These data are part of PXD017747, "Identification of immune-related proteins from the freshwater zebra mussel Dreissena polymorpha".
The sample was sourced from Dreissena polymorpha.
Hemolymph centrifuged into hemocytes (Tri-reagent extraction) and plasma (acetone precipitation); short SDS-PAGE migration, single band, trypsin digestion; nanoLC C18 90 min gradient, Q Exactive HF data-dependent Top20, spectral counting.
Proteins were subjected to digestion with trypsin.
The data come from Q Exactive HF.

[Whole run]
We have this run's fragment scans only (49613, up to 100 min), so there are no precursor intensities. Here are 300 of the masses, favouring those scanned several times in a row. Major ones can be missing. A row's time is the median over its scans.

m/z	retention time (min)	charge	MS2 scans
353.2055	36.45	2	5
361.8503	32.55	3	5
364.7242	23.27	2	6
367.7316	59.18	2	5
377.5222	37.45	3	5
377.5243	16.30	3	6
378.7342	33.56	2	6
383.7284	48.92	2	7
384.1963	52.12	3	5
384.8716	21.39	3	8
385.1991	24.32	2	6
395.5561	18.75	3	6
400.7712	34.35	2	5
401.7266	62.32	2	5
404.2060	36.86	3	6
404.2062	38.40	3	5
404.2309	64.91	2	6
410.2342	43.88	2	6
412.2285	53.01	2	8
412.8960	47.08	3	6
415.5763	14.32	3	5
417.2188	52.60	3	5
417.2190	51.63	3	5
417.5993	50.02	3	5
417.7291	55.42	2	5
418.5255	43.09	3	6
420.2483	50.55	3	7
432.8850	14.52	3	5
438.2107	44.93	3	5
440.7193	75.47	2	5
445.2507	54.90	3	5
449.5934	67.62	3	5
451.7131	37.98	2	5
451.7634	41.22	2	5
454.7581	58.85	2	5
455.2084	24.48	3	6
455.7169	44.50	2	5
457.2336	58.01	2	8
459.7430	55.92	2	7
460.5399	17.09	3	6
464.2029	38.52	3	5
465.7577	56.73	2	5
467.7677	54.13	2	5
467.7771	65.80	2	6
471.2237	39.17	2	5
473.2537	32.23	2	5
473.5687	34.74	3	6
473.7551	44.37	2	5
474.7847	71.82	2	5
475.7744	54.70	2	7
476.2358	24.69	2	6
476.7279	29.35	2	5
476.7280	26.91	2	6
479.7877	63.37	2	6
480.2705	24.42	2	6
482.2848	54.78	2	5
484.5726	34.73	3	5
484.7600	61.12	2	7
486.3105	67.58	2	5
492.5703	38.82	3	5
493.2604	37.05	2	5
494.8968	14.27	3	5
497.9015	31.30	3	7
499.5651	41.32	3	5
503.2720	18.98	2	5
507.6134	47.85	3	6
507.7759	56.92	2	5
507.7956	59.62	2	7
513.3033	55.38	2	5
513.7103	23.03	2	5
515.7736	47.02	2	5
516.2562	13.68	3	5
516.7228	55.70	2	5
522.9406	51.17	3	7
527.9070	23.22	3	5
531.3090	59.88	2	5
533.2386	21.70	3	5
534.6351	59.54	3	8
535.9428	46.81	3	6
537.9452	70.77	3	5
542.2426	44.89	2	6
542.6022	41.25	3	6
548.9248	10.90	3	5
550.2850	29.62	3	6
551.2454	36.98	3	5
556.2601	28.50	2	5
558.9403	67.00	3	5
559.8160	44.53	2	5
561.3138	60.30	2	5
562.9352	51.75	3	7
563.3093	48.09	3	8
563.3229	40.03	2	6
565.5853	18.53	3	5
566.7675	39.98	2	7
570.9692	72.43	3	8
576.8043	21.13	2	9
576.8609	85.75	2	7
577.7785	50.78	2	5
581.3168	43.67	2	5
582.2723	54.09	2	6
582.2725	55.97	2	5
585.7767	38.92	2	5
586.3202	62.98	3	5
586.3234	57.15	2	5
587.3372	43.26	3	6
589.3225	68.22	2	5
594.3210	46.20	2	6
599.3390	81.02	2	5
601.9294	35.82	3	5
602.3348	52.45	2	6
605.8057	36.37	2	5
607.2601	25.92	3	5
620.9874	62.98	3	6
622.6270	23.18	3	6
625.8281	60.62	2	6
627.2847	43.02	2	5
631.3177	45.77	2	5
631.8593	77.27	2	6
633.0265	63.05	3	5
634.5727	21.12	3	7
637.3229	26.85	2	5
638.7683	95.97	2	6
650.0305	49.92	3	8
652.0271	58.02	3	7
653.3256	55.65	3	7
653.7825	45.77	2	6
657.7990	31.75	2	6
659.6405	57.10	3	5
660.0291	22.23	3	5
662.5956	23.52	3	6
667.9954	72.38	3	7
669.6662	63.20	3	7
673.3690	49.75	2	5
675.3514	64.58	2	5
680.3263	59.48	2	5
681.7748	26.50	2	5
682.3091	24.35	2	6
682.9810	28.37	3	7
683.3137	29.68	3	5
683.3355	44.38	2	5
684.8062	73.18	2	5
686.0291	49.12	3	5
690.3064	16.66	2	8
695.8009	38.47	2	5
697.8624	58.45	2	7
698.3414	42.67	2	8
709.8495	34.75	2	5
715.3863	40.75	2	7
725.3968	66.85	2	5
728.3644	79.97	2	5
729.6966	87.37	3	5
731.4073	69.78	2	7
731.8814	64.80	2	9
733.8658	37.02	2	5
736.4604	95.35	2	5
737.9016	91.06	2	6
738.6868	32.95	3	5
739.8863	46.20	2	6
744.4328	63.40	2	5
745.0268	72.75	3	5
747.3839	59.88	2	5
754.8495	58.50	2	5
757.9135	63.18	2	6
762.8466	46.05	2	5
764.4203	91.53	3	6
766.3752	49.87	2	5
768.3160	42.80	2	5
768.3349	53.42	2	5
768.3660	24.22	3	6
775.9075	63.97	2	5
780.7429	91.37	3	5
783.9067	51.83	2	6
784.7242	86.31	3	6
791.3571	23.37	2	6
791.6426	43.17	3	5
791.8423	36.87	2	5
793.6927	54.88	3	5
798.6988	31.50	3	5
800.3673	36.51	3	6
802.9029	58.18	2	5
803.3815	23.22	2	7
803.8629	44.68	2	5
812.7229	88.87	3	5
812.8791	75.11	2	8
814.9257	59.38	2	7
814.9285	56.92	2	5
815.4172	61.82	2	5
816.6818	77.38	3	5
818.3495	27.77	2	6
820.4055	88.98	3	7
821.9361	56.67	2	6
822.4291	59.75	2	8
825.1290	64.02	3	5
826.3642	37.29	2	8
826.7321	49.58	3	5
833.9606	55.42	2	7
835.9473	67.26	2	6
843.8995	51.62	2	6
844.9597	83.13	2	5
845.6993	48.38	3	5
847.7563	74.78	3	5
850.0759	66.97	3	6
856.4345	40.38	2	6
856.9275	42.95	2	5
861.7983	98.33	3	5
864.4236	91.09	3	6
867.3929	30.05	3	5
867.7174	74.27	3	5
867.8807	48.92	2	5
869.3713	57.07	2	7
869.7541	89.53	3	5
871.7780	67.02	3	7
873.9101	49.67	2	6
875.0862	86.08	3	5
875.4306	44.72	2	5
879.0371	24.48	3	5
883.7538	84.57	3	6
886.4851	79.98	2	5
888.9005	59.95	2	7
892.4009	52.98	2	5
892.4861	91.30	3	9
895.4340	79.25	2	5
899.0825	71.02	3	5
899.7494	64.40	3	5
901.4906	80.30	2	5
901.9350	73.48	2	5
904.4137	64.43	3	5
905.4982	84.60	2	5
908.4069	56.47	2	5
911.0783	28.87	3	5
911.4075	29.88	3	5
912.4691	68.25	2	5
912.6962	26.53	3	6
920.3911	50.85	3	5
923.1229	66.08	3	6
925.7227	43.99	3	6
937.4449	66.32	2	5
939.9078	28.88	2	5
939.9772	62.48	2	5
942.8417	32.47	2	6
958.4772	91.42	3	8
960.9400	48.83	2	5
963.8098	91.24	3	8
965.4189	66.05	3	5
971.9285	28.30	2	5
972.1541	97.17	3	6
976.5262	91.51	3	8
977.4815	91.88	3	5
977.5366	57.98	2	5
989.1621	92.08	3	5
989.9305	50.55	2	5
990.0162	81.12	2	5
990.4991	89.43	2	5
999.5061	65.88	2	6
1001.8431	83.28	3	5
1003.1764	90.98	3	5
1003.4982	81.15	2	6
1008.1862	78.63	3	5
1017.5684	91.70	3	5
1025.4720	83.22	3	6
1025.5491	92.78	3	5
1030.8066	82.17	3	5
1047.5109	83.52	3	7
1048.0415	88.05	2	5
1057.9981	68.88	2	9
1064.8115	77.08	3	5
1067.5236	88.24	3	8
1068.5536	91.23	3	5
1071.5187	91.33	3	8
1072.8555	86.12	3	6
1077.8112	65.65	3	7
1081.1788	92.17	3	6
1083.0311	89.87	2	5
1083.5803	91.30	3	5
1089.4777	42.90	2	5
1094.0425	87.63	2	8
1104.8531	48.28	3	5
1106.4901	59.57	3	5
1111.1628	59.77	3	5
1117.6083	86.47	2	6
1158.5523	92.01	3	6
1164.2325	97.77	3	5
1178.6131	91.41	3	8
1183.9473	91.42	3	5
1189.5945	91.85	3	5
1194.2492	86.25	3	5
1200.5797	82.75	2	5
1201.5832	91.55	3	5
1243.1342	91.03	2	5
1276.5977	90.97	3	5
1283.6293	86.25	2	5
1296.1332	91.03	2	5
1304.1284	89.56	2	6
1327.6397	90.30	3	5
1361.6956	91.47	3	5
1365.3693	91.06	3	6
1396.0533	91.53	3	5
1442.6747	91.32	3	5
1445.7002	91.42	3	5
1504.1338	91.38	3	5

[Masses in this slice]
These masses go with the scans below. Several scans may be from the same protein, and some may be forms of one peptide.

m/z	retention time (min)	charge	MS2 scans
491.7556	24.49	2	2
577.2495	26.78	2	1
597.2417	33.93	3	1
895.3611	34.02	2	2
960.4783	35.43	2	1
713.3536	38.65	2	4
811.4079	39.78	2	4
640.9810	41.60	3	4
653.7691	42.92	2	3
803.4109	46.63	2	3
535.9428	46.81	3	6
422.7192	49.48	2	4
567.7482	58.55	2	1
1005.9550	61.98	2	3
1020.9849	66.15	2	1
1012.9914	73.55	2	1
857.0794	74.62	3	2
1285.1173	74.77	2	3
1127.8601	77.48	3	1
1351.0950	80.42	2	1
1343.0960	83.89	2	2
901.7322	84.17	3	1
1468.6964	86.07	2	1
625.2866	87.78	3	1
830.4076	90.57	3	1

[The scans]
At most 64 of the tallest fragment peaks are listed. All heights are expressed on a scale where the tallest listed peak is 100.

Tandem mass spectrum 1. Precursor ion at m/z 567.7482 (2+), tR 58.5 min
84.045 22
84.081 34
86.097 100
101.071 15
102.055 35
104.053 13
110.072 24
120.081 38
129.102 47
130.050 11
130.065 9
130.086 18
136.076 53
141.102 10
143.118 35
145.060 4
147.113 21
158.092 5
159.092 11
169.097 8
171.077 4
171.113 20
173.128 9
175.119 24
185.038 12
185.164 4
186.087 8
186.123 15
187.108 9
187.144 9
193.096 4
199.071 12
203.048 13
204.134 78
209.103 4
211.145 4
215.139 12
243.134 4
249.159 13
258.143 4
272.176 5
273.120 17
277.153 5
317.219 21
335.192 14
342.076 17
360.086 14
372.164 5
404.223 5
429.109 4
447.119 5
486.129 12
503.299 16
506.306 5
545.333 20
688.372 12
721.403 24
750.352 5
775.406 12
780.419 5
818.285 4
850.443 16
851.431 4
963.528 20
Proposed peptide: C[Pyro-carbamidomethyl]SESGQWIGK [leaning, 70%]
Fragment assignments: 84.05 E-H2O immonium | 84.08 K-NH3 immonium | 86.10 L/I immonium | 101.07 Q immonium | 102.06 E immonium | 129.10 y1-H2O | 130.09 y1-NH3 | 147.11 y1 | 159.09 W immonium | 186.12 y2-H2O | 187.11 y2-NH3 | 203.05 a2 | 204.13 y2 | 273.12 int SGQ | 317.22 y3 | 342.08 b3-H2O | 360.09 b3 | 429.11 b4-H2O | 447.12 b4 | 486.13 b5-H2O | 503.30 y4 | 688.37 y6 | 775.41 y7 | 818.29 b7

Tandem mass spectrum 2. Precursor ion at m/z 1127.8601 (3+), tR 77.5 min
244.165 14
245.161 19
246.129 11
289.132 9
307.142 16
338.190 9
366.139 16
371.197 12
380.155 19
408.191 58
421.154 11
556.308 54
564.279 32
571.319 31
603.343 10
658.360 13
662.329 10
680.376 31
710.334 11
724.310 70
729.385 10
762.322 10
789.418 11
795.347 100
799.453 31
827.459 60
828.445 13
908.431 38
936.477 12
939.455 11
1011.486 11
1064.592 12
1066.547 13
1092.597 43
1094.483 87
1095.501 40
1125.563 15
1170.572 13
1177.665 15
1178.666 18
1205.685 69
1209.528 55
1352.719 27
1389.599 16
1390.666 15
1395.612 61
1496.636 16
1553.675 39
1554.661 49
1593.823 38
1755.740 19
Proposed peptide: AGVQPARFPPAIM[Oxidation]C[Carbamidomethyl]LSDGTWDGEIAC[Carbamidomethyl]GVTC[Carbamidomethyl]K as its M+1 isotope [confident, 99%]
Fragment assignments: 289.13 y2-H2O | 307.14 y2 | 408.19 y3 | 421.15 int IM[Oxidation]C[Carbamidomethyl] | 564.28 y5 | 603.34 b12²⁺ | 680.38 b7 | 724.31 y6 | 795.35 y7 | 799.45 a8 | 827.46 b8 | 908.43 y8 | 1064.59 a11 | 1092.60 b11 | 1094.48 y10 | 1205.69 b12 | 1209.53 y11 | 1352.72 b13 | 1395.61 y12 | 1496.64 y13 | 1553.68 y14 | 1755.74 y16

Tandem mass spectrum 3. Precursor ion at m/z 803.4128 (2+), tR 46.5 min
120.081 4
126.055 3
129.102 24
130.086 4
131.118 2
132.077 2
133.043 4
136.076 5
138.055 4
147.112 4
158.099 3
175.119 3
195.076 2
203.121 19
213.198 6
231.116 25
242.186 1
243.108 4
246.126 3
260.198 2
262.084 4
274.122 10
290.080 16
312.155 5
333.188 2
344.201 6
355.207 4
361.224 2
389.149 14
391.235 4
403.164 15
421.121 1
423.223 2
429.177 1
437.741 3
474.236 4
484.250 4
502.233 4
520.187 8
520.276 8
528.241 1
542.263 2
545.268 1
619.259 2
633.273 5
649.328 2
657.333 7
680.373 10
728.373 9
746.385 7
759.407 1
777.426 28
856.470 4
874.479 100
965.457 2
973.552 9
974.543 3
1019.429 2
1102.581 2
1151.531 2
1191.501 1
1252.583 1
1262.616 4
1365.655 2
Proposed peptide: MVIC[Carbamidomethyl]EVPPPVEHAK [confident, 99%]
Fragment assignments: 129.10 y1-H2O | 130.09 y1-NH3 | 133.04 C(cam) immonium | 147.11 y1 | 203.12 a2 | 231.12 b2 | 246.13 int IC[Carbamidomethyl]-CO | 262.08 int C[Carbamidomethyl]E-CO | 274.12 int IC[Carbamidomethyl] | 290.08 int C[Carbamidomethyl]E | 344.20 b3 | 355.21 y3 | 389.15 int C[Carbamidomethyl]EV | 391.24 int VPPP | 403.16 int IC[Carbamidomethyl]E | 423.22 int EVPP | 437.74 y8²⁺ | 484.25 y4 | 502.23 int VIC[Carbamidomethyl]E | 520.28 int PPPVE | 633.27 b5 | 657.33 int PPPVEH | 680.37 y6 | 759.41 y7-H2O | 777.43 y7 | 856.47 y8-H2O | 874.48 y8 | 973.55 y9 | 1102.58 y10 | 1262.62 y11

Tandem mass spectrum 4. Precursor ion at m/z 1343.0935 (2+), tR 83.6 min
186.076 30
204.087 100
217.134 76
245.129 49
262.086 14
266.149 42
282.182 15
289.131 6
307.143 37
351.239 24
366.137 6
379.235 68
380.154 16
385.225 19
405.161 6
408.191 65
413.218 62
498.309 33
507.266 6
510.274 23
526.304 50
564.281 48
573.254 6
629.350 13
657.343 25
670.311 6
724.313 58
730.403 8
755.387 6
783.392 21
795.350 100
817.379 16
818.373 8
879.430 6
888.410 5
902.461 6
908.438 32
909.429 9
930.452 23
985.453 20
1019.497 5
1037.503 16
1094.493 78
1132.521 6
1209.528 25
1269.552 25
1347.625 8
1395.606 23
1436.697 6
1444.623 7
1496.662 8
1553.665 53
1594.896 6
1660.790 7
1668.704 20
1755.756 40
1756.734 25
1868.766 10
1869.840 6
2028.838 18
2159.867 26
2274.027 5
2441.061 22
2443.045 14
Proposed peptide: FPPAIMC[Carbamidomethyl]LSDGTWDGEIAC[Carbamidomethyl]GVTC[Carbamidomethyl]K [confident, 99%]
Fragment assignments: 217.13 a2 | 245.13 b2 | 262.09 int TC[Carbamidomethyl] | 266.15 int PPA | 282.18 int PAI | 289.13 y2-H2O | 307.14 y2 | 379.24 int PPAI | 385.23 a4 | 405.16 int IMC[Carbamidomethyl] | 408.19 y3 | 413.22 b4 | 498.31 a5 | 507.27 y4 | 510.27 int PPAIM | 526.30 b5 | 564.28 y5 | 573.25 int PAIMC[Carbamidomethyl] | 629.35 a6 | 657.34 b6 | 724.31 y6 | 795.35 y7 | 817.38 b7 | 902.46 a8 | 908.44 y8 | 930.45 b8 | 1094.49 y10 | 1132.52 b10 | 1209.53 y11 | 1269.55 y23²⁺ | 1395.61 y12 | 1496.66 y13 | 1553.67 y14 | 1668.70 y15 | 1755.76 y16 | 2028.84 y18 | 2159.87 y19 | 2441.06 y22

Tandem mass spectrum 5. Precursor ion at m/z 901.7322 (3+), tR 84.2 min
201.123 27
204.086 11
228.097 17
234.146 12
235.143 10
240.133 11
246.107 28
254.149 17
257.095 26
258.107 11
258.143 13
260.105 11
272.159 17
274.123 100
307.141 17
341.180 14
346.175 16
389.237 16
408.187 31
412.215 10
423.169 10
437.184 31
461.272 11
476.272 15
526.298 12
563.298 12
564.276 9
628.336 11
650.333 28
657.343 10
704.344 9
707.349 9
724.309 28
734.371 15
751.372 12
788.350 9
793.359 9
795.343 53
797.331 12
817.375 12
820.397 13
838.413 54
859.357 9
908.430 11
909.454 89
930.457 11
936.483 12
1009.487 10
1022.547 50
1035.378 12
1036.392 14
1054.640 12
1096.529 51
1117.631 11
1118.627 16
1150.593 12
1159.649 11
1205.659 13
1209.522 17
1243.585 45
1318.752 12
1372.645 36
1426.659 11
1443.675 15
Proposed peptide: FPPAIMC[Carbamidomethyl]LSDGTW[Oxidation]DGEIAC[Carbamidomethyl]GVTC[Carbamidomethyl]K as its M+2 isotope [fairly confident, 85%]
Fragment assignments: 307.14 y2 | 408.19 y3 | 526.30 b5 | 564.28 y5 | 657.34 b6 | 724.31 y6 | 795.34 y7 | 817.38 b7 | 908.43 y8 | 930.46 b8 | 1209.52 y11

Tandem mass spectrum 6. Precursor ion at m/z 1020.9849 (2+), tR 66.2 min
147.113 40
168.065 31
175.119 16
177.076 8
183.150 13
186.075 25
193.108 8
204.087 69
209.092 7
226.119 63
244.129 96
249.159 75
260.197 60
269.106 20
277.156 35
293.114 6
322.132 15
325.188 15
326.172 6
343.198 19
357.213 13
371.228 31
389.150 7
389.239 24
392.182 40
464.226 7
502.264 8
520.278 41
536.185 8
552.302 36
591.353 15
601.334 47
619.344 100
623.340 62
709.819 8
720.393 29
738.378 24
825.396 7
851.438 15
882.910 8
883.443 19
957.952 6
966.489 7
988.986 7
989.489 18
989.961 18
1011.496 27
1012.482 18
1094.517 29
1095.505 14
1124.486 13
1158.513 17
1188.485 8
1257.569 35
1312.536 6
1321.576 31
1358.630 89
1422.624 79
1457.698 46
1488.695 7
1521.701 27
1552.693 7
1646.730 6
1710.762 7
Proposed peptide: YLDKVTYM[Oxidation]C[Carbamidomethyl]LDAYELK [confident, 99%]
Fragment assignments: 147.11 y1 | 244.13 int DK | 249.16 a2 | 260.20 y2 | 277.16 b2 | 293.11 int YE | 343.20 int DKV | 357.21 int LDK | 371.23 y3-H2O | 389.15 int C[Carbamidomethyl]LD | 389.24 y3 | 392.18 b3 | 502.26 b4-H2O | 520.28 b4 | 536.19 int M[Oxidation]C[Carbamidomethyl]LD | 552.30 y4 | 591.35 a5 | 601.33 b5-H2O | 619.34 b5 | 623.34 y5 | 709.82 b11²⁺ | 720.39 b6 | 825.40 y13²⁺ | 851.44 y7 | 882.91 y14²⁺ | 883.44 b7 | 966.49 b8-CH4SO | 988.99 precursor-CH4SO²⁺ | 1012.48 precursor-NH3²⁺ | 1094.52 y9-CH4SO | 1158.51 y9 | 1321.58 y10 | 1358.63 y11-CH4SO | 1422.62 y11 | 1457.70 y12-CH4SO | 1521.70 y12

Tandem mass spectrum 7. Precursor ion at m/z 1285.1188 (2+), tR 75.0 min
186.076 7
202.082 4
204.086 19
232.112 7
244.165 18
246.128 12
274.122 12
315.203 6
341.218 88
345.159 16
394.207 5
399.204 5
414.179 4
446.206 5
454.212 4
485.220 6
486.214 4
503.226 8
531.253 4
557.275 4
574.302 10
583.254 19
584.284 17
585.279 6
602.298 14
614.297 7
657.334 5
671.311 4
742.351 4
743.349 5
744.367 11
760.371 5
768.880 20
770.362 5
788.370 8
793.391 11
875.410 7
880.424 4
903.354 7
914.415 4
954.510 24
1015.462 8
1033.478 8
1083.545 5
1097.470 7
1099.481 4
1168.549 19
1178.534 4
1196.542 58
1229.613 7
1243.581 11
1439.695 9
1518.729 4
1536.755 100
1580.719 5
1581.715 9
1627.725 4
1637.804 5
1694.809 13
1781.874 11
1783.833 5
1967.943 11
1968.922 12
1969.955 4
Proposed peptide: C[Carbamidomethyl]LATGVWSGTPPVC[Carbamidomethyl]EPISC[Carbamidomethyl]GVPPK [confident, 99%]
Fragment assignments: 244.17 y2 | 246.13 a2 | 274.12 b2 | 341.22 y3 | 345.16 b3 | 414.18 int C[Carbamidomethyl]GVP | 446.21 b4 | 454.21 int PPVC[Carbamidomethyl] | 485.22 b5-H2O | 503.23 b5 | 574.30 a6 | 583.25 int PPVC[Carbamidomethyl]E | 584.28 b6-H2O | 602.30 b6 | 614.30 int PISC[Carbamidomethyl]GV | 657.33 y6 | 744.37 y7 | 760.37 y14-NH3²⁺ | 768.88 y14²⁺ | 770.36 b7-H2O | 788.37 b7 | 875.41 b8 | 914.42 b9-H2O | 954.51 y9 | 1015.46 b10-H2O | 1033.48 b10 | 1083.55 y10 | 1243.58 y11 | 1439.70 y13 | 1518.73 y14-H2O | 1536.76 y14 | 1637.80 y15 | 1694.81 y16 | 1781.87 y17 | 1967.94 y18

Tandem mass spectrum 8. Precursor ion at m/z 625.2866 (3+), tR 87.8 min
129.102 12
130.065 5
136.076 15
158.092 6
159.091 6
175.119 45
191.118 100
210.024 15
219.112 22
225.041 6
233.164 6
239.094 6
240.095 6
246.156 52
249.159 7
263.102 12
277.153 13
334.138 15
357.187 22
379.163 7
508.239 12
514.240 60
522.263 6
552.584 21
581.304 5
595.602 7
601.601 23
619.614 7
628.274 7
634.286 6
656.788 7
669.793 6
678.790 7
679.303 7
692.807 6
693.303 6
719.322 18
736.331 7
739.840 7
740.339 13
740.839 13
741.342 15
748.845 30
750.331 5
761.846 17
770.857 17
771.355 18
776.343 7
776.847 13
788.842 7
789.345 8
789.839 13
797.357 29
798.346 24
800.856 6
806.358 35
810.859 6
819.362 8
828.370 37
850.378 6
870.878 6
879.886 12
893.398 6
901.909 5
Proposed peptide: AFDALTQYLYQFEAR with a calcium ion in place of two protons (+37.947 Da); the site is not settled [fairly confident, 90%]
Fragment assignments: 136.08 Y immonium | 158.09 y1-NH3 | 175.12 y1 | 191.12 a2 | 219.11 b2 | 246.16 y2 | 334.14 b3 | 514.24 y12³⁺ | 552.58 y13³⁺ | 601.60 y14³⁺ | 619.61 precursor-NH3³⁺ | 628.27 y9²⁺ | 669.79 y10-H2O²⁺ | 678.79 y10²⁺ | 761.85 y12-H2O²⁺ | 770.86 y12²⁺ | 771.36 y12²⁺ isotope | 819.36 y13-H2O²⁺ | 828.37 y13²⁺ | 893.40 b8-NH3 | 901.91 y14²⁺

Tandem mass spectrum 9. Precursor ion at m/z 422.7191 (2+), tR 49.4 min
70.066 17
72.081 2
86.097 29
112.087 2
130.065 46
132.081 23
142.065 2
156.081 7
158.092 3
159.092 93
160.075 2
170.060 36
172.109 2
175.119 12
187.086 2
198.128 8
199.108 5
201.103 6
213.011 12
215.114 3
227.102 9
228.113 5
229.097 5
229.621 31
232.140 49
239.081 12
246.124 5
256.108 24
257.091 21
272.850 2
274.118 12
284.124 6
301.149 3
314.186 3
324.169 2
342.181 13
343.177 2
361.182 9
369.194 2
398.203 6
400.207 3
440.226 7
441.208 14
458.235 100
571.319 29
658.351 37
Proposed peptide: WSLPEGR [confident, 99%]
Fragment assignments: 70.07 P immonium | 86.10 L/I immonium | 112.09 R-NH3 immonium | 158.09 y1-NH3 | 159.09 W immonium | 175.12 y1 | 199.11 int PE-CO | 215.11 y2-NH3 | 227.10 int PE | 229.62 y4²⁺ | 232.14 y2 | 246.12 a2 | 256.11 b2-H2O | 274.12 b2 | 284.12 int PEG | 361.18 y3 | 369.19 b3-H2O | 440.23 y4-H2O | 441.21 y4-NH3 | 458.24 y4 | 571.32 y5 | 658.35 y6

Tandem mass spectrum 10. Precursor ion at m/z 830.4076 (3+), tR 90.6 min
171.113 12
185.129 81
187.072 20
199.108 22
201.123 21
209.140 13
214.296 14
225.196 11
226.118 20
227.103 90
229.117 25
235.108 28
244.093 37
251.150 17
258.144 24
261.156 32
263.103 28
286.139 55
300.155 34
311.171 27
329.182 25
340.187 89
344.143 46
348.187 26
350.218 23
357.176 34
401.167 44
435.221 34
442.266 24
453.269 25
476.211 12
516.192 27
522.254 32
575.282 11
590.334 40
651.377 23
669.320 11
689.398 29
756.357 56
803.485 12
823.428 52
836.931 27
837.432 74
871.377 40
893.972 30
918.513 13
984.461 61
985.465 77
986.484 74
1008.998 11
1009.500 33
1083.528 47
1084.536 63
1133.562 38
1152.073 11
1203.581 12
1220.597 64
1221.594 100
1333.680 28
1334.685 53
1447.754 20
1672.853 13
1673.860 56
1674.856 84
Proposed peptide: DFVNVVSISGSSYFYGDVITYR as its M+1 isotope [fairly confident, 90%]
Fragment assignments: 235.11 a2 | 263.10 b2 | 476.21 b4 | 575.28 b5 | 651.38 y5 | 823.43 y7 | 986.48 y8 | 1133.56 y9

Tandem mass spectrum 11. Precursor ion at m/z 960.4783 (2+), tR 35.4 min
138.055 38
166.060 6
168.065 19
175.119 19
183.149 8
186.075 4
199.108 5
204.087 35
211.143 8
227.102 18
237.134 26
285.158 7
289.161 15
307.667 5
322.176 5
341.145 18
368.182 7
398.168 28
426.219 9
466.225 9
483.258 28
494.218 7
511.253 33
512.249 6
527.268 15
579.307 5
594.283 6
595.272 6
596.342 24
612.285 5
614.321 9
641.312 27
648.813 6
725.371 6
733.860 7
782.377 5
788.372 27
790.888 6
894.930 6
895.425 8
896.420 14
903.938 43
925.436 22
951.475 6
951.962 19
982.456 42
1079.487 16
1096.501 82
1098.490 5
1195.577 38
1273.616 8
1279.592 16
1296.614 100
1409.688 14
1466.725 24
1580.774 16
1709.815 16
Proposed peptide: IPENGITVNGHFNTHNR [confident, 99%]
Fragment assignments: 175.12 y1 | 183.15 a2 | 199.11 int PE-CO | 211.14 b2 | 227.10 int PE | 289.16 y2 | 322.18 b3-H2O | 341.15 int PEN | 398.17 int PENG | 426.22 y3 | 483.26 a5 | 494.22 b5-NH3 | 511.25 b5 | 527.27 y4 | 641.31 y5 | 648.81 y11²⁺ | 725.37 b7 | 733.86 y13²⁺ | 782.38 y14-NH3²⁺ | 788.37 y6 | 790.89 y14²⁺ | 894.93 y16-H2O²⁺ | 895.43 y16-NH3²⁺ | 903.94 y16²⁺ | 925.44 y7 | 951.48 precursor-H2O²⁺ | 951.96 precursor-NH3²⁺ | 982.46 y8 | 1079.49 y9-NH3 | 1096.50 y9 | 1195.58 y10 | 1279.59 y11-NH3 | 1296.61 y11 | 1409.69 y12 | 1466.73 y13 | 1580.77 y14 | 1709.82 y15

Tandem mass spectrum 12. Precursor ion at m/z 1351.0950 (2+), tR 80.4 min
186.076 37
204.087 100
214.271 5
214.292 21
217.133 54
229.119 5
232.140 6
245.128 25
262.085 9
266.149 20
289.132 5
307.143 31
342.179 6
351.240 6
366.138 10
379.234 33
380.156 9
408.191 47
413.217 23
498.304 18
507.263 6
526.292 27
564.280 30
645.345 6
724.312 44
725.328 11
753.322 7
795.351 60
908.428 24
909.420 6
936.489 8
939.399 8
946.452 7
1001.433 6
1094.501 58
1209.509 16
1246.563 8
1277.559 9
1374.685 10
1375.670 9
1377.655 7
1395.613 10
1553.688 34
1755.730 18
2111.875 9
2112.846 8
Relative to scan 4, the neutral mass is about 16.00 Da heavier. The peaks in common include scan 4's y6, y7, y8, y10, y11, y12, y14 and y16. Shifted by that mass, divided by the ion's charge: scan 4's b8 to 946.45, y23²⁺ to 1277.56.
Proposed peptide: FPPAIM[Oxidation]C[Carbamidomethyl]LSDGTWDGEIAC[Carbamidomethyl]GVTC[Carbamidomethyl]K [confident, 99%]
Fragment assignments: 217.13 a2 | 245.13 b2 | 262.09 int TC[Carbamidomethyl] | 266.15 int PPA | 289.13 y2-H2O | 307.14 y2 | 342.18 b3 | 379.23 int PPAI | 408.19 y3 | 413.22 b4 | 507.26 y4 | 564.28 y5 | 724.31 y6 | 795.35 y7 | 908.43 y8 | 946.45 b8 | 1094.50 y10 | 1209.51 y11 | 1277.56 y23²⁺ | 1395.61 y12 | 1553.69 y14 | 1755.73 y16 | 2111.88 y19-CH4SO

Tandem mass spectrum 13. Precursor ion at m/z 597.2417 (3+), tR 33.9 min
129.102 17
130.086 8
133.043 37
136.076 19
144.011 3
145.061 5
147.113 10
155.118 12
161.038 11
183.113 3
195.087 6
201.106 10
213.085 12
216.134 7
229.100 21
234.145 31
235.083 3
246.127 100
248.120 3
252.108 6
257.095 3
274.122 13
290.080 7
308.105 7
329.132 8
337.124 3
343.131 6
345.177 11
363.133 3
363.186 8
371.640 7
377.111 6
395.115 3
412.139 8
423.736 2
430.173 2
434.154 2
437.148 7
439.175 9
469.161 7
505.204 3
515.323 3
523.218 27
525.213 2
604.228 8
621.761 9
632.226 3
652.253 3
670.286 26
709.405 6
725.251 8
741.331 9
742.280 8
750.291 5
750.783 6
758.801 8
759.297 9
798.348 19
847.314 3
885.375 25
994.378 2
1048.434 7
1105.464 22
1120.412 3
Proposed peptide: C[Carbamidomethyl]LC[Carbamidomethyl]NHGYSGAFC[Carbamidomethyl]ESK [confident, 99%]
Fragment assignments: 129.10 y1-H2O | 130.09 y1-NH3 | 133.04 a1 | 136.08 Y immonium | 145.06 int SG | 147.11 y1 | 195.09 int HG | 216.13 y2-H2O | 234.15 y2 | 246.13 a2 | 252.11 int NH | 274.12 b2 | 290.08 int C[Carbamidomethyl]E | 308.11 int FC[Carbamidomethyl] | 343.13 b5²⁺ | 345.18 y3-H2O | 363.13 b6-NH3²⁺ | 363.19 y3 | 371.64 b6²⁺ | 377.11 int C[Carbamidomethyl]ES | 412.14 int C[Carbamidomethyl]NH | 434.15 b3 | 437.15 int FC[Carbamidomethyl]E | 469.16 int C[Carbamidomethyl]NHG | 505.20 y4-H2O | 523.22 y4 | 621.76 y11²⁺ | 670.29 y5 | 725.25 b6-NH3 | 741.33 y6 | 742.28 b6 | 750.29 y13-NH3²⁺ | 758.80 y13²⁺ | 759.30 y13²⁺ isotope | 798.35 y7 | 885.38 y8 | 1048.43 y9 | 1105.46 y10

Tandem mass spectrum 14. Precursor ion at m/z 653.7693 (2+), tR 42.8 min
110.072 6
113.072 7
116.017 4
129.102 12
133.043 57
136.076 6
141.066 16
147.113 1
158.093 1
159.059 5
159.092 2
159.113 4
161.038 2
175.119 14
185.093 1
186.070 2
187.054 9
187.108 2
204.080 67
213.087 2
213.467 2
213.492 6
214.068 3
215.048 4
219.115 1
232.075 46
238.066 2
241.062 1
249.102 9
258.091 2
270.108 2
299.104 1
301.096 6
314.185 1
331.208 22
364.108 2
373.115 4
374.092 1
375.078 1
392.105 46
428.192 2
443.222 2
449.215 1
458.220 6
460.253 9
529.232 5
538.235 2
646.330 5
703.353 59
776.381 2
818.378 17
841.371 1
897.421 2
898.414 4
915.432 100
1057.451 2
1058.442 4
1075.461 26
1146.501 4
Proposed peptide: C[Carbamidomethyl]AC[Carbamidomethyl]PDGWEGVR [confident, 99%]
Fragment assignments: 133.04 a1 | 158.09 y1-NH3 | 159.09 W immonium | 175.12 y1 | 185.09 int PD-CO | 204.08 a2 | 213.09 int PD | 214.07 b2-H2O | 232.08 b2 | 258.09 int C[Carbamidomethyl]P | 270.11 int PDG | 314.19 y3-NH3 | 331.21 y3 | 364.11 a3 | 373.12 int C[Carbamidomethyl]PD | 374.09 b3-H2O | 392.11 b3 | 443.22 y4-NH3 | 449.22 y8-H2O²⁺ | 458.22 y8²⁺ | 460.25 y4 | 529.23 y9-H2O²⁺ | 538.24 y9²⁺ | 646.33 y5 | 703.35 y6 | 818.38 y7 | 897.42 y8-H2O | 898.41 y8-NH3 | 915.43 y8 | 1057.45 y9-H2O | 1058.44 y9-NH3 | 1075.46 y9 | 1146.50 y10

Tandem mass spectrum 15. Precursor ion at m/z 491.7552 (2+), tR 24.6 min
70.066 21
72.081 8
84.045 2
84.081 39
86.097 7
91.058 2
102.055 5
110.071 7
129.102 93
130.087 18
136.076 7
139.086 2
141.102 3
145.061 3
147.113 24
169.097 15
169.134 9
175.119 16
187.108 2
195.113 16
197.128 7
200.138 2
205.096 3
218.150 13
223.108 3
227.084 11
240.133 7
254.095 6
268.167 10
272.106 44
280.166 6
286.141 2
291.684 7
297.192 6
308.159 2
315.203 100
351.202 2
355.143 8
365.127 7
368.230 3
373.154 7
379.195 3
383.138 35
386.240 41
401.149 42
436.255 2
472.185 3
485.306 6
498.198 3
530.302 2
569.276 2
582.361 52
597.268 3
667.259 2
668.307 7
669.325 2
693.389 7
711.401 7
Proposed peptide: C[Pyro-carbamidomethyl]KEPVAPAK [leaning, 75%]
Fragment assignments: 70.07 P immonium | 72.08 V immonium | 84.05 E-H2O immonium | 84.08 K-NH3 immonium | 102.06 E immonium | 129.10 y1-H2O | 130.09 y1-NH3 | 141.10 int AP-CO | 147.11 y1 | 169.10 int AP | 169.13 int PV-CO | 197.13 int PV | 200.14 y2-H2O | 218.15 y2 | 240.13 int APA | 254.10 b2-H2O | 268.17 int PVA | 272.11 b2 | 291.68 y6²⁺ | 297.19 y3-H2O | 315.20 y3 | 368.23 y4-H2O | 373.15 a3 | 383.14 b3-H2O | 386.24 y4 | 401.15 b3 | 436.26 int PVAPA | 485.31 y5 | 498.20 b4 | 569.28 a5 | 582.36 y6 | 597.27 b5 | 668.31 b6 | 693.39 y7-H2O | 711.40 y7

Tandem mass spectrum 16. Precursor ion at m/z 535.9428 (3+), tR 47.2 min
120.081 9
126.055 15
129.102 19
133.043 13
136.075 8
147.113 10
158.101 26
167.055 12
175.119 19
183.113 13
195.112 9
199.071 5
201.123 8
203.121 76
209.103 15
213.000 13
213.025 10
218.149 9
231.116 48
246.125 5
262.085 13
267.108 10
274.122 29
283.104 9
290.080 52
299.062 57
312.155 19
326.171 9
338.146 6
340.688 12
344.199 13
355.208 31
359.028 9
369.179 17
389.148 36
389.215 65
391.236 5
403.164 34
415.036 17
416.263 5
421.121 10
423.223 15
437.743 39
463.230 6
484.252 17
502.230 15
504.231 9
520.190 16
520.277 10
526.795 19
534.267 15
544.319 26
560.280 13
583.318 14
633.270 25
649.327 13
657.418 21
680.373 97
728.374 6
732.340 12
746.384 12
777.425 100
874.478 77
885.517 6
Same neutral mass as scan 3, at another charge. The peaks in common include scan 3's b5, y1, y3, y4, y6, y7, y8 and y8²⁺.
Proposed peptide: MVIC[Carbamidomethyl]EVPPPVEHAK [confident, 99%]
Fragment assignments: 129.10 y1-H2O | 133.04 C(cam) immonium | 147.11 y1 | 195.11 int PP | 201.12 y2-NH3 | 203.12 a2 | 209.10 int HA | 218.15 y2 | 231.12 b2 | 246.13 int IC[Carbamidomethyl]-CO | 262.09 int C[Carbamidomethyl]E-CO | 267.11 int EH | 274.12 int IC[Carbamidomethyl] | 290.08 int C[Carbamidomethyl]E | 326.17 int EVP | 338.15 int EHA | 340.69 y6²⁺ | 344.20 b3 | 355.21 y3 | 389.15 int C[Carbamidomethyl]EV | 389.22 y7²⁺ | 391.24 int VPPP | 403.16 int IC[Carbamidomethyl]E | 423.22 int EVPP | 437.74 y8²⁺ | 463.23 int PVEH | 484.25 y4 | 502.23 int VIC[Carbamidomethyl]E | 504.23 b4 | 520.28 int PPPVE | 534.27 int PVEHA | 560.28 int PPVEH | 583.32 y5 | 633.27 b5 | 680.37 y6 | 732.34 b6 | 777.43 y7 | 874.48 y8

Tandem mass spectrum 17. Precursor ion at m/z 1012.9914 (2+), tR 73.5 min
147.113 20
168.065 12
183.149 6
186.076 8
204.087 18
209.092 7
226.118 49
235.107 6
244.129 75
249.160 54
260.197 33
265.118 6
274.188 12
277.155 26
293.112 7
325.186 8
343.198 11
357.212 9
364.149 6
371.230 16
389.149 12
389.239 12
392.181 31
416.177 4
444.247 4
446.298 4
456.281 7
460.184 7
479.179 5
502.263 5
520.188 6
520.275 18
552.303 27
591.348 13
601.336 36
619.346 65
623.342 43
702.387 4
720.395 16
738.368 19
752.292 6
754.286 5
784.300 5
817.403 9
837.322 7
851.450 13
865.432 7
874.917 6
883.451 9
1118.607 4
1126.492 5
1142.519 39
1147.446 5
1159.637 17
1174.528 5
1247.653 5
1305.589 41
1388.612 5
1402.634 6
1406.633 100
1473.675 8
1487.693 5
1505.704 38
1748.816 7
Relative to scan 6, this peptide measures about 15.99 Da lighter. The peaks in common include that scan's b6, b7, y1, y2, y3, y4, y5 and y7. Shifted by that mass, divided by the ion's charge: scan 6's y9 to 1142.52, y10 to 1305.59, y11 to 1406.63, y12 to 1505.70, y13²⁺ to 817.40.
Proposed peptide: YLDKVTYMC[Carbamidomethyl]LDAYELK [confident, 99%]
Fragment assignments: 147.11 y1 | 235.11 int AY | 244.13 int DK | 249.16 a2 | 260.20 y2 | 265.12 int TY | 277.16 b2 | 293.11 int YE | 343.20 int DKV | 357.21 int LDK | 364.15 int AYE | 371.23 y3-H2O | 389.15 int C[Carbamidomethyl]LD | 389.24 y3 | 392.18 b3 | 444.25 int DKVT | 456.28 int LDKV | 460.18 int C[Carbamidomethyl]LDA | 479.18 int DAYE | 502.26 b4-H2O | 520.19 int MC[Carbamidomethyl]LD | 520.28 b4 | 552.30 y4 | 591.35 a5 | 601.34 b5-H2O | 619.35 b5 | 623.34 y5 | 702.39 b6-H2O | 720.40 b6 | 738.37 y6 | 817.40 y13²⁺ | 851.45 y7 | 874.92 y14²⁺ | 883.45 b7 | 1142.52 y9 | 1174.53 b9 | 1305.59 y10 | 1388.61 y11-H2O | 1402.63 b11 | 1406.63 y11 | 1473.68 b12 | 1487.69 y12-H2O | 1505.70 y12 | 1748.82 y14

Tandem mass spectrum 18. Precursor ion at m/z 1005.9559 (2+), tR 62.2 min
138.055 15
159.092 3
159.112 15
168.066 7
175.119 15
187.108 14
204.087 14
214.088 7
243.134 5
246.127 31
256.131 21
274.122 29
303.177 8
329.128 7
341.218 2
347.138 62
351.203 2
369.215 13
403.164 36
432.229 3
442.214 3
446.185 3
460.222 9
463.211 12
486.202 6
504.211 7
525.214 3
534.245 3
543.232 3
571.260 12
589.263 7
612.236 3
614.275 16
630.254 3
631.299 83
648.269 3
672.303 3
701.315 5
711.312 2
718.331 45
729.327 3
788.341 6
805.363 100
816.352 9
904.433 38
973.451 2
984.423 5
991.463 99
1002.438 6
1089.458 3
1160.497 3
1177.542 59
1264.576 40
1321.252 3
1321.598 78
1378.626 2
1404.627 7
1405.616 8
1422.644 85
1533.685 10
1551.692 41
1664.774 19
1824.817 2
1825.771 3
Proposed peptide: SVC[Carbamidomethyl]LETGSWSVSSPAC[Carbamidomethyl]QR [confident, 99%]
Fragment assignments: 159.09 W immonium | 159.11 a2 | 175.12 y1 | 187.11 b2 | 243.13 int LE | 246.13 int C[Carbamidomethyl]L-CO | 256.13 int SPA | 274.12 int C[Carbamidomethyl]L | 303.18 y2 | 329.13 b3-H2O | 347.14 b3 | 403.16 int C[Carbamidomethyl]LE | 432.23 a4 | 442.21 b4-H2O | 446.19 y3-NH3 | 460.22 b4 | 463.21 y3 | 504.21 int C[Carbamidomethyl]LET | 534.25 y4 | 571.26 b5-H2O | 589.26 b5 | 614.28 y5-NH3 | 631.30 y5 | 672.30 b6-H2O | 718.33 y6 | 729.33 b7-H2O | 788.34 y7-NH3 | 805.36 y7 | 816.35 b8-H2O | 904.43 y8 | 973.45 y9-H2O | 991.46 y9 | 1002.44 b9-H2O | 1089.46 b10-H2O | 1177.54 y10 | 1264.58 y11 | 1321.60 y12 | 1404.63 y13-H2O | 1405.62 y13-NH3 | 1422.64 y13 | 1533.69 y14-H2O | 1551.69 y14 | 1664.77 y15 | 1824.82 y16

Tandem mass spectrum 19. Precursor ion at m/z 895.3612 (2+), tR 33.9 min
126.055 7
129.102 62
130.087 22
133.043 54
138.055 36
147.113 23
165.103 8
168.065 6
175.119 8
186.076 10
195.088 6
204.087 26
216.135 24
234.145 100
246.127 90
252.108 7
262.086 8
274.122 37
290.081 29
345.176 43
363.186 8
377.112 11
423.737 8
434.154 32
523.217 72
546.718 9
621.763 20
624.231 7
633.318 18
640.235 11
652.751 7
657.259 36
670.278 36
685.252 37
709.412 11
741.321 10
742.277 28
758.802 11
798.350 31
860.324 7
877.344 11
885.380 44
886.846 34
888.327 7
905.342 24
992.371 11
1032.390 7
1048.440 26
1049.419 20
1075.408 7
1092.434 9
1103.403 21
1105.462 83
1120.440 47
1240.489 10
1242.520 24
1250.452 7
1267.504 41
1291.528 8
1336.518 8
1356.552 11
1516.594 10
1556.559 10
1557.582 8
Same neutral mass as scan 13, in a different charge state and at about the same time. The peaks in common include that scan's y5, y6, y7, y8, y9, y10, y11²⁺ and y13²⁺.
Proposed peptide: C[Carbamidomethyl]LC[Carbamidomethyl]NHGYSGAFC[Carbamidomethyl]ESK [confident, 99%]
Fragment assignments: 129.10 y1-H2O | 130.09 y1-NH3 | 133.04 a1 | 147.11 y1 | 195.09 int HG | 216.14 y2-H2O | 234.15 y2 | 246.13 a2 | 252.11 int NH | 262.09 int C[Carbamidomethyl]E-CO | 274.12 b2 | 290.08 int C[Carbamidomethyl]E | 345.18 y3-H2O | 363.19 y3 | 377.11 int C[Carbamidomethyl]ES | 434.15 b3 | 523.22 y4 | 621.76 y11²⁺ | 657.26 a5 | 670.28 y5 | 685.25 b5 | 741.32 y6 | 742.28 b6 | 758.80 y13²⁺ | 798.35 y7 | 877.34 a7 | 885.38 y8 | 886.85 precursor-NH3²⁺ | 905.34 b7 | 992.37 b8 | 1048.44 y9 | 1092.43 a10 | 1103.40 b10-NH3 | 1105.46 y10 | 1120.44 b10 | 1242.52 y11 | 1250.45 b11-NH3 | 1267.50 b11 | 1356.55 y12 | 1516.59 y13 | 1556.56 b13

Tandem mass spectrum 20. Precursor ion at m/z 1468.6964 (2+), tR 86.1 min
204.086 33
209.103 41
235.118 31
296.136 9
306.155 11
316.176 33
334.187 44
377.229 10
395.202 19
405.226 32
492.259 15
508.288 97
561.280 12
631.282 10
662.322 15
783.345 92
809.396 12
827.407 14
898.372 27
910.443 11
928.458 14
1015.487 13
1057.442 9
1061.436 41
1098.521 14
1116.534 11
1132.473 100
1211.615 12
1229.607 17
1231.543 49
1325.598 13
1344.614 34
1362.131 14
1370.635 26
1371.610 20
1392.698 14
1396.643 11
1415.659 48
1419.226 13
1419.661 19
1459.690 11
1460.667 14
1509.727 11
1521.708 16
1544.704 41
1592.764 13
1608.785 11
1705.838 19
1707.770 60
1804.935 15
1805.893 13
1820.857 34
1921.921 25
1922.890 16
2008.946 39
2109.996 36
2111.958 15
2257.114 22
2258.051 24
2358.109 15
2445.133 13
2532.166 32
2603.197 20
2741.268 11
Proposed peptide: VPHASSTFTSTLYEALVAYDC[Carbamidomethyl]DLGYR [confident, 99%]
Fragment assignments: 209.10 int HA | 235.12 int PH | 296.14 int HAS | 306.16 int PHA | 316.18 b3-H2O | 334.19 b3 | 377.23 a4 | 395.20 y3 | 405.23 b4 | 492.26 b5 | 508.29 y4 | 561.28 b6-H2O | 662.32 b7-H2O | 783.35 y6 | 809.40 b8-H2O | 827.41 b8 | 898.37 y7 | 910.44 b9-H2O | 928.46 b9 | 1015.49 b10 | 1061.44 y8 | 1098.52 b11-H2O | 1116.53 b11 | 1132.47 y9 | 1211.62 b12-H2O | 1229.61 b12 | 1231.54 y10 | 1344.61 y11 | 1362.13 y24-NH3²⁺ | 1370.64 y24²⁺ | 1392.70 b13 | 1415.66 y12 | 1459.69 precursor-H2O²⁺ | 1521.71 b14 | 1544.70 y13 | 1592.76 b15 | 1705.84 b16 | 1707.77 y14 | 1804.94 b17 | 1820.86 y15 | 1921.92 y16 | 2008.95 y17 | 2110.00 y18 | 2358.11 y20 | 2445.13 y21 | 2532.17 y22 | 2603.20 y23

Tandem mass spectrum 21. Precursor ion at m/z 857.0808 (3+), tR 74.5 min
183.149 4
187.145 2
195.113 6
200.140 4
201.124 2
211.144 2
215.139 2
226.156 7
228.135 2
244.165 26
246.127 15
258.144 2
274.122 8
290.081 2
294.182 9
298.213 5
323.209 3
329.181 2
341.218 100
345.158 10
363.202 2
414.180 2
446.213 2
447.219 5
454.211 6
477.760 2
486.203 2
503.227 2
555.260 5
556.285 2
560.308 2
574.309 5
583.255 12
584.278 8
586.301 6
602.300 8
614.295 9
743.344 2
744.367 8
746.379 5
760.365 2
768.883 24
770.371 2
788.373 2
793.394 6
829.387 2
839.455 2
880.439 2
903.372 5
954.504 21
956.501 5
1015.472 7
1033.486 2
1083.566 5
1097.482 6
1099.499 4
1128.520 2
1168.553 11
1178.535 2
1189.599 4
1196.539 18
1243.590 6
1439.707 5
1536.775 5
Same neutral mass as scan 7, at another charge and at about the same time. Recurring here: that scan's y3, y7, y9, y10, y11, y13, y14 and y14²⁺.
Proposed peptide: C[Carbamidomethyl]LATGVWSGTPPVC[Carbamidomethyl]EPISC[Carbamidomethyl]GVPPK [confident, 99%]
Fragment assignments: 183.15 int PI-CO | 195.11 int PP | 201.12 int IS | 211.14 int PI | 226.16 y2-H2O | 244.17 y2 | 246.13 a2 | 258.14 int TGV | 274.12 b2 | 290.08 int C[Carbamidomethyl]E | 294.18 int PPV | 323.21 y3-H2O | 329.18 int ATGV | 341.22 y3 | 345.16 b3 | 414.18 int C[Carbamidomethyl]GVP | 446.21 b4 | 454.21 int PPVC[Carbamidomethyl] | 477.76 y9²⁺ | 486.20 int PVC[Carbamidomethyl]E | 503.23 b5 | 583.26 int PPVC[Carbamidomethyl]E | 584.28 b6-H2O | 602.30 b6 | 614.30 int PISC[Carbamidomethyl]GV | 744.37 y7 | 760.37 y14-NH3²⁺ | 768.88 y14²⁺ | 770.37 b7-H2O | 788.37 b7 | 839.46 y8-H2O | 954.50 y9 | 1015.47 b10-H2O | 1033.49 b10 | 1083.57 y10 | 1243.59 y11 | 1439.71 y13 | 1536.78 y14

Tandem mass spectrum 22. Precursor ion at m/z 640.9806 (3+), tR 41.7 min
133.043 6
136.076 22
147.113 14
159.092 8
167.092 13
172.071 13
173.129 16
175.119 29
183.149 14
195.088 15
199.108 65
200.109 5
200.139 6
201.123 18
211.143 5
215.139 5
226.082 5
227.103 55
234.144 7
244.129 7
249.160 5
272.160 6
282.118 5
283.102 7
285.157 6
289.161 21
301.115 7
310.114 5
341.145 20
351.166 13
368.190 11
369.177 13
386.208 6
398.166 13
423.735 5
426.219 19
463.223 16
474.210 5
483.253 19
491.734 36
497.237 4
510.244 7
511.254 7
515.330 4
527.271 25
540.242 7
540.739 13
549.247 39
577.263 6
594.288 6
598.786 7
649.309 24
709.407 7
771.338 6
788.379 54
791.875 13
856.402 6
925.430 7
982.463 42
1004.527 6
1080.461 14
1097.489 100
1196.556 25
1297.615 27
Against scan 11, the neutral mass is about 0.98 Da heavier. The peaks in common include that scan's b5, y1, y2, y3, y4, y6, y7 and y8. Shifted by that mass, divided by the ion's charge: scan 11's y9 to 1097.49, y10 to 1196.56, y11 to 1297.62, y11²⁺ to 649.31.
Proposed peptide: IPENGITVN[Deamidated]GHFNTHNR [confident, 99%]
Fragment assignments: 167.09 int GH-CO | 172.07 int NG | 173.13 int TV-CO | 175.12 y1 | 183.15 a2 | 195.09 int GH | 199.11 int PE-CO | 201.12 int TV | 211.14 b2 | 215.14 int IT | 227.10 int PE | 272.16 int GIT | 283.10 int ENG-H2O | 285.16 int NGI | 289.16 y2 | 301.12 int ENG | 310.11 int N[Deamidated]GH | 341.15 int PEN | 398.17 int PENG | 426.22 y3 | 463.22 y7²⁺ | 483.25 a5 | 491.73 y8²⁺ | 510.24 y4-NH3 | 511.25 b5 | 527.27 y4 | 540.24 y9-H2O²⁺ | 540.74 y9-NH3²⁺ | 549.25 y9²⁺ | 598.79 y10²⁺ | 649.31 y11²⁺ | 788.38 y6 | 925.43 y7 | 982.46 y8 | 1080.46 y9-NH3 | 1097.49 y9 | 1196.56 y10 | 1297.62 y11

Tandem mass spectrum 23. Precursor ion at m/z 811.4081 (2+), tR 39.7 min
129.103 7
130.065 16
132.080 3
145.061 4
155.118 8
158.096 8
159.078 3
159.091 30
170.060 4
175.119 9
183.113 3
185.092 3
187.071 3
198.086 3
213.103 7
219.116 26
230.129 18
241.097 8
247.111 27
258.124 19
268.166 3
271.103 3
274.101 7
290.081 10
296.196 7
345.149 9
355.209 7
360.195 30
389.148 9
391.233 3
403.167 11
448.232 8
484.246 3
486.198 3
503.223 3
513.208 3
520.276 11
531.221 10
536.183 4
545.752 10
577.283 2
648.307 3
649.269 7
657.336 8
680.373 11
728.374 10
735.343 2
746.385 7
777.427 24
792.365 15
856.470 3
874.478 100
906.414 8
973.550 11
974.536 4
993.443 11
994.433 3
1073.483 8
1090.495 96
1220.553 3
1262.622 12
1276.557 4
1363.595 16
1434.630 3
Relative to scan 3, the neutral mass is about 15.99 Da heavier. The peaks in common include scan 3's y3, y6, y7, y8, y9 and y11. Shifted by that mass: scan 3's b2 to 247.11, b3 to 360.20, b5 to 649.27.
Proposed peptide: M[Oxidation]VIC[Carbamidomethyl]EVPPPVEHAK [confident, 99%]
Fragment assignments: 129.10 y1-H2O | 183.11 b2-CH4SO | 219.12 a2 | 247.11 b2 | 296.20 b3-CH4SO | 355.21 y3 | 360.20 b3 | 389.15 int C[Carbamidomethyl]EV | 391.23 int VPPP | 403.17 int IC[Carbamidomethyl]E | 520.28 int PPPVE | 649.27 b5 | 657.34 int PPPVEH | 680.37 y6 | 777.43 y7 | 856.47 y8-H2O | 874.48 y8 | 973.55 y9 | 1262.62 y11

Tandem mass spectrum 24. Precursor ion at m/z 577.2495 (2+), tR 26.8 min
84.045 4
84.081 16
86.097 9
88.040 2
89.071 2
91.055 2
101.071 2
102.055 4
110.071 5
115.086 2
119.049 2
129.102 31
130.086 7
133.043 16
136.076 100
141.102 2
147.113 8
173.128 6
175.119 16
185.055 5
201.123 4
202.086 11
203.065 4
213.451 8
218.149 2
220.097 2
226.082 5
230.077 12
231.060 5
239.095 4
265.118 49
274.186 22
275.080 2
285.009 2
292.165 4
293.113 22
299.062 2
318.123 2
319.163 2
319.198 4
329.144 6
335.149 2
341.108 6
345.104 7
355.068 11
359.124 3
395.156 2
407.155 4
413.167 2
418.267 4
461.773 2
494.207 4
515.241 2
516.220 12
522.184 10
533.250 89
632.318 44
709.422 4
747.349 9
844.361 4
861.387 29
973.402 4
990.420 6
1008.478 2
Proposed peptide: YENDVPTC[Carbamidomethyl]R [confident, 99%]
Fragment assignments: 84.05 E-H2O immonium | 88.04 D immonium | 102.06 E immonium | 133.04 C(cam) immonium | 136.08 Y immonium | 175.12 y1 | 230.08 int ND | 265.12 a2 | 293.11 b2 | 318.12 y2-NH3 | 329.14 int NDV | 335.15 y2 | 407.16 b3 | 515.24 y4-H2O | 516.22 y4-NH3 | 522.18 b4 | 533.25 y4 | 632.32 y5 | 747.35 y6 | 844.36 y7-NH3 | 861.39 y7 | 973.40 y8-NH3 | 990.42 y8

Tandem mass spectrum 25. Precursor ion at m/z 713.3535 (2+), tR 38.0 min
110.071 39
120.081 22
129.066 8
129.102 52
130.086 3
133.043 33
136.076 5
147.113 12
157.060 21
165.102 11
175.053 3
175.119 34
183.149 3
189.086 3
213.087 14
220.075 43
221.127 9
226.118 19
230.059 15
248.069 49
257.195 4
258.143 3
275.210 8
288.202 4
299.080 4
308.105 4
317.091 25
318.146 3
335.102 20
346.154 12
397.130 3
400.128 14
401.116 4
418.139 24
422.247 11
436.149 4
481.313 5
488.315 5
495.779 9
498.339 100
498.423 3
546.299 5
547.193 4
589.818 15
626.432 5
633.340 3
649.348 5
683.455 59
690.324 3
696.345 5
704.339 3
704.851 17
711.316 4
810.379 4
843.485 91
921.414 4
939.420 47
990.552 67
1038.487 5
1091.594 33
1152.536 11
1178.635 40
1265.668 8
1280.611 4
Proposed peptide: C[Carbamidomethyl]SSTFC[Carbamidomethyl]GKPLLR [confident, 99%]
Fragment assignments: 120.08 F immonium | 133.04 a1 | 175.12 y1 | 189.09 int ST | 220.08 a2 | 230.06 b2-H2O | 248.07 b2 | 288.20 y2 | 308.11 int FC[Carbamidomethyl] | 317.09 b3-H2O | 335.10 b3 | 346.15 int C[Carbamidomethyl]GK | 418.14 b4-H2O | 422.25 y7²⁺ | 436.15 b4 | 481.31 y4-NH3 | 495.78 y8²⁺ | 498.34 y4 | 546.30 y9²⁺ | 589.82 y10²⁺ | 626.43 y5 | 633.34 y11²⁺ | 683.46 y6 | 704.34 precursor-H2O²⁺ | 843.49 y7 | 990.55 y8 | 1091.59 y9 | 1178.64 y10 | 1265.67 y11

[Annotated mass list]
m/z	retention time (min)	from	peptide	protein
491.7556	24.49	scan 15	C[Pyro-carbamidomethyl]KEPVAPAK (uncertain)	Sushi, von Willebrand factor type A, EGF and pentraxin domain-containing protein 1 (A0A9D3Y9T2), if the peptide is right
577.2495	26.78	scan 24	YENDVPTC[Carbamidomethyl]R	Sushi, von Willebrand factor type A, EGF and pentraxin domain-containing protein 1 (A0A9D3Y9T2)
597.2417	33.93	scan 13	C[Carbamidomethyl]LC[Carbamidomethyl]NHGYSGAFC[Carbamidomethyl]ESK	Sushi, von Willebrand factor type A, EGF and pentraxin domain-containing protein 1 (A0A9D3Y9T2)
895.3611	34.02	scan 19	C[Carbamidomethyl]LC[Carbamidomethyl]NHGYSGAFC[Carbamidomethyl]ESK	Sushi, von Willebrand factor type A, EGF and pentraxin domain-containing protein 1 (A0A9D3Y9T2)
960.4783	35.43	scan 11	IPENGITVNGHFNTHNR	Sushi, von Willebrand factor type A, EGF and pentraxin domain-containing protein 1 (A0A9D3Y9T2)
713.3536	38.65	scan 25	C[Carbamidomethyl]SSTFC[Carbamidomethyl]GKPLLR	Sushi, von Willebrand factor type A, EGF and pentraxin domain-containing protein 1 (A0A9D3Y9T2)
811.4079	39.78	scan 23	M[Oxidation]VIC[Carbamidomethyl]EVPPPVEHAK	Sushi, von Willebrand factor type A, EGF and pentraxin domain-containing protein 1 (A0A9D3Y9T2)
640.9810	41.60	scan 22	IPENGITVN[Deamidated]GHFNTHNR	Sushi, von Willebrand factor type A, EGF and pentraxin domain-containing protein 1 (A0A9D3Y9T2)
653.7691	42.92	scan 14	C[Carbamidomethyl]AC[Carbamidomethyl]PDGWEGVR	Sushi, von Willebrand factor type A, EGF and pentraxin domain-containing protein 1 (A0A9D3Y9T2)
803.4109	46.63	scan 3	MVIC[Carbamidomethyl]EVPPPVEHAK	Sushi, von Willebrand factor type A, EGF and pentraxin domain-containing protein 1 (A0A9D3Y9T2)
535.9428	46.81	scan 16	MVIC[Carbamidomethyl]EVPPPVEHAK	Sushi, von Willebrand factor type A, EGF and pentraxin domain-containing protein 1 (A0A9D3Y9T2)
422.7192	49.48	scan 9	WSLPEGR	Sushi, von Willebrand factor type A, EGF and pentraxin domain-containing protein 1 (A0A9D3Y9T2)
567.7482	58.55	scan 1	C[Pyro-carbamidomethyl]SESGQWIGK (uncertain)	Sushi, von Willebrand factor type A, EGF and pentraxin domain-containing protein 1 (A0A9D3Y9T2), if the peptide is right
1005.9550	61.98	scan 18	SVC[Carbamidomethyl]LETGSWSVSSPAC[Carbamidomethyl]QR	Sushi, von Willebrand factor type A, EGF and pentraxin domain-containing protein 1 (A0A9D3Y9T2)
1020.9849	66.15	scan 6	YLDKVTYM[Oxidation]C[Carbamidomethyl]LDAYELK	Sushi, von Willebrand factor type A, EGF and pentraxin domain-containing protein 1 (A0A9D3Y9T2)
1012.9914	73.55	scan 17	YLDKVTYMC[Carbamidomethyl]LDAYELK	Sushi, von Willebrand factor type A, EGF and pentraxin domain-containing protein 1 (A0A9D3Y9T2)
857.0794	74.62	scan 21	C[Carbamidomethyl]LATGVWSGTPPVC[Carbamidomethyl]EPISC[Carbamidomethyl]GVPPK	Sushi, von Willebrand factor type A, EGF and pentraxin domain-containing protein 1 (A0A9D3Y9T2)
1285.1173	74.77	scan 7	C[Carbamidomethyl]LATGVWSGTPPVC[Carbamidomethyl]EPISC[Carbamidomethyl]GVPPK	Sushi, von Willebrand factor type A, EGF and pentraxin domain-containing protein 1 (A0A9D3Y9T2)
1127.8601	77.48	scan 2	AGVQPARFPPAIM[Oxidation]C[Carbamidomethyl]LSDGTWDGEIAC[Carbamidomethyl]GVTC[Carbamidomethyl]K as its M+1 isotope	Sushi, von Willebrand factor type A, EGF and pentraxin domain-containing protein 1 (A0A9D3Y9T2)
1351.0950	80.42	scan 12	FPPAIM[Oxidation]C[Carbamidomethyl]LSDGTWDGEIAC[Carbamidomethyl]GVTC[Carbamidomethyl]K	Sushi, von Willebrand factor type A, EGF and pentraxin domain-containing protein 1 (A0A9D3Y9T2)
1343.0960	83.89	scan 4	FPPAIMC[Carbamidomethyl]LSDGTWDGEIAC[Carbamidomethyl]GVTC[Carbamidomethyl]K	Sushi, von Willebrand factor type A, EGF and pentraxin domain-containing protein 1 (A0A9D3Y9T2)
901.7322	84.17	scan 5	FPPAIMC[Carbamidomethyl]LSDGTW[Oxidation]DGEIAC[Carbamidomethyl]GVTC[Carbamidomethyl]K as its M+2 isotope	Sushi, von Willebrand factor type A, EGF and pentraxin domain-containing protein 1 (A0A9D3Y9T2)
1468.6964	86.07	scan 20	VPHASSTFTSTLYEALVAYDC[Carbamidomethyl]DLGYR	Sushi, von Willebrand factor type A, EGF and pentraxin domain-containing protein 1 (A0A9D3Y9T2)
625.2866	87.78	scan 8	AFDALTQYLYQFEAR with a calcium ion in place of two protons (+37.947 Da); the site is not settled	Sushi, von Willebrand factor type A, EGF and pentraxin domain-containing protein 1 (A0A9D3Y9T2)
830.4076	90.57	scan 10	DFVNVVSISGSSYFYGDVITYR as its M+1 isotope	Sushi, von Willebrand factor type A, EGF and pentraxin domain-containing protein 1 (A0A9D3Y9T2)

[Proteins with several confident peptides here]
- Scans 2, 3, 4, 5, 6, 7, 8, 9, 10, 11, 12, 13, 14, 16, 17, 18, 19, 20, 21, 22, 23, 24 and 25: 15 peptides of Sushi, von Willebrand factor type A, EGF and pentraxin domain-containing protein 1 (DPMN_082738, A0A9D3Y9T2). These scans cover residues 2962-2990, 3125-3148, 3161-3176, 3250-3258, 3268-3293, 3358-3375, 3383-3399, 3492-3532, 3535-3565, 3612-3622 and 3644-3658 of its 3661 residues. Scans 1 and 15 may belong here too.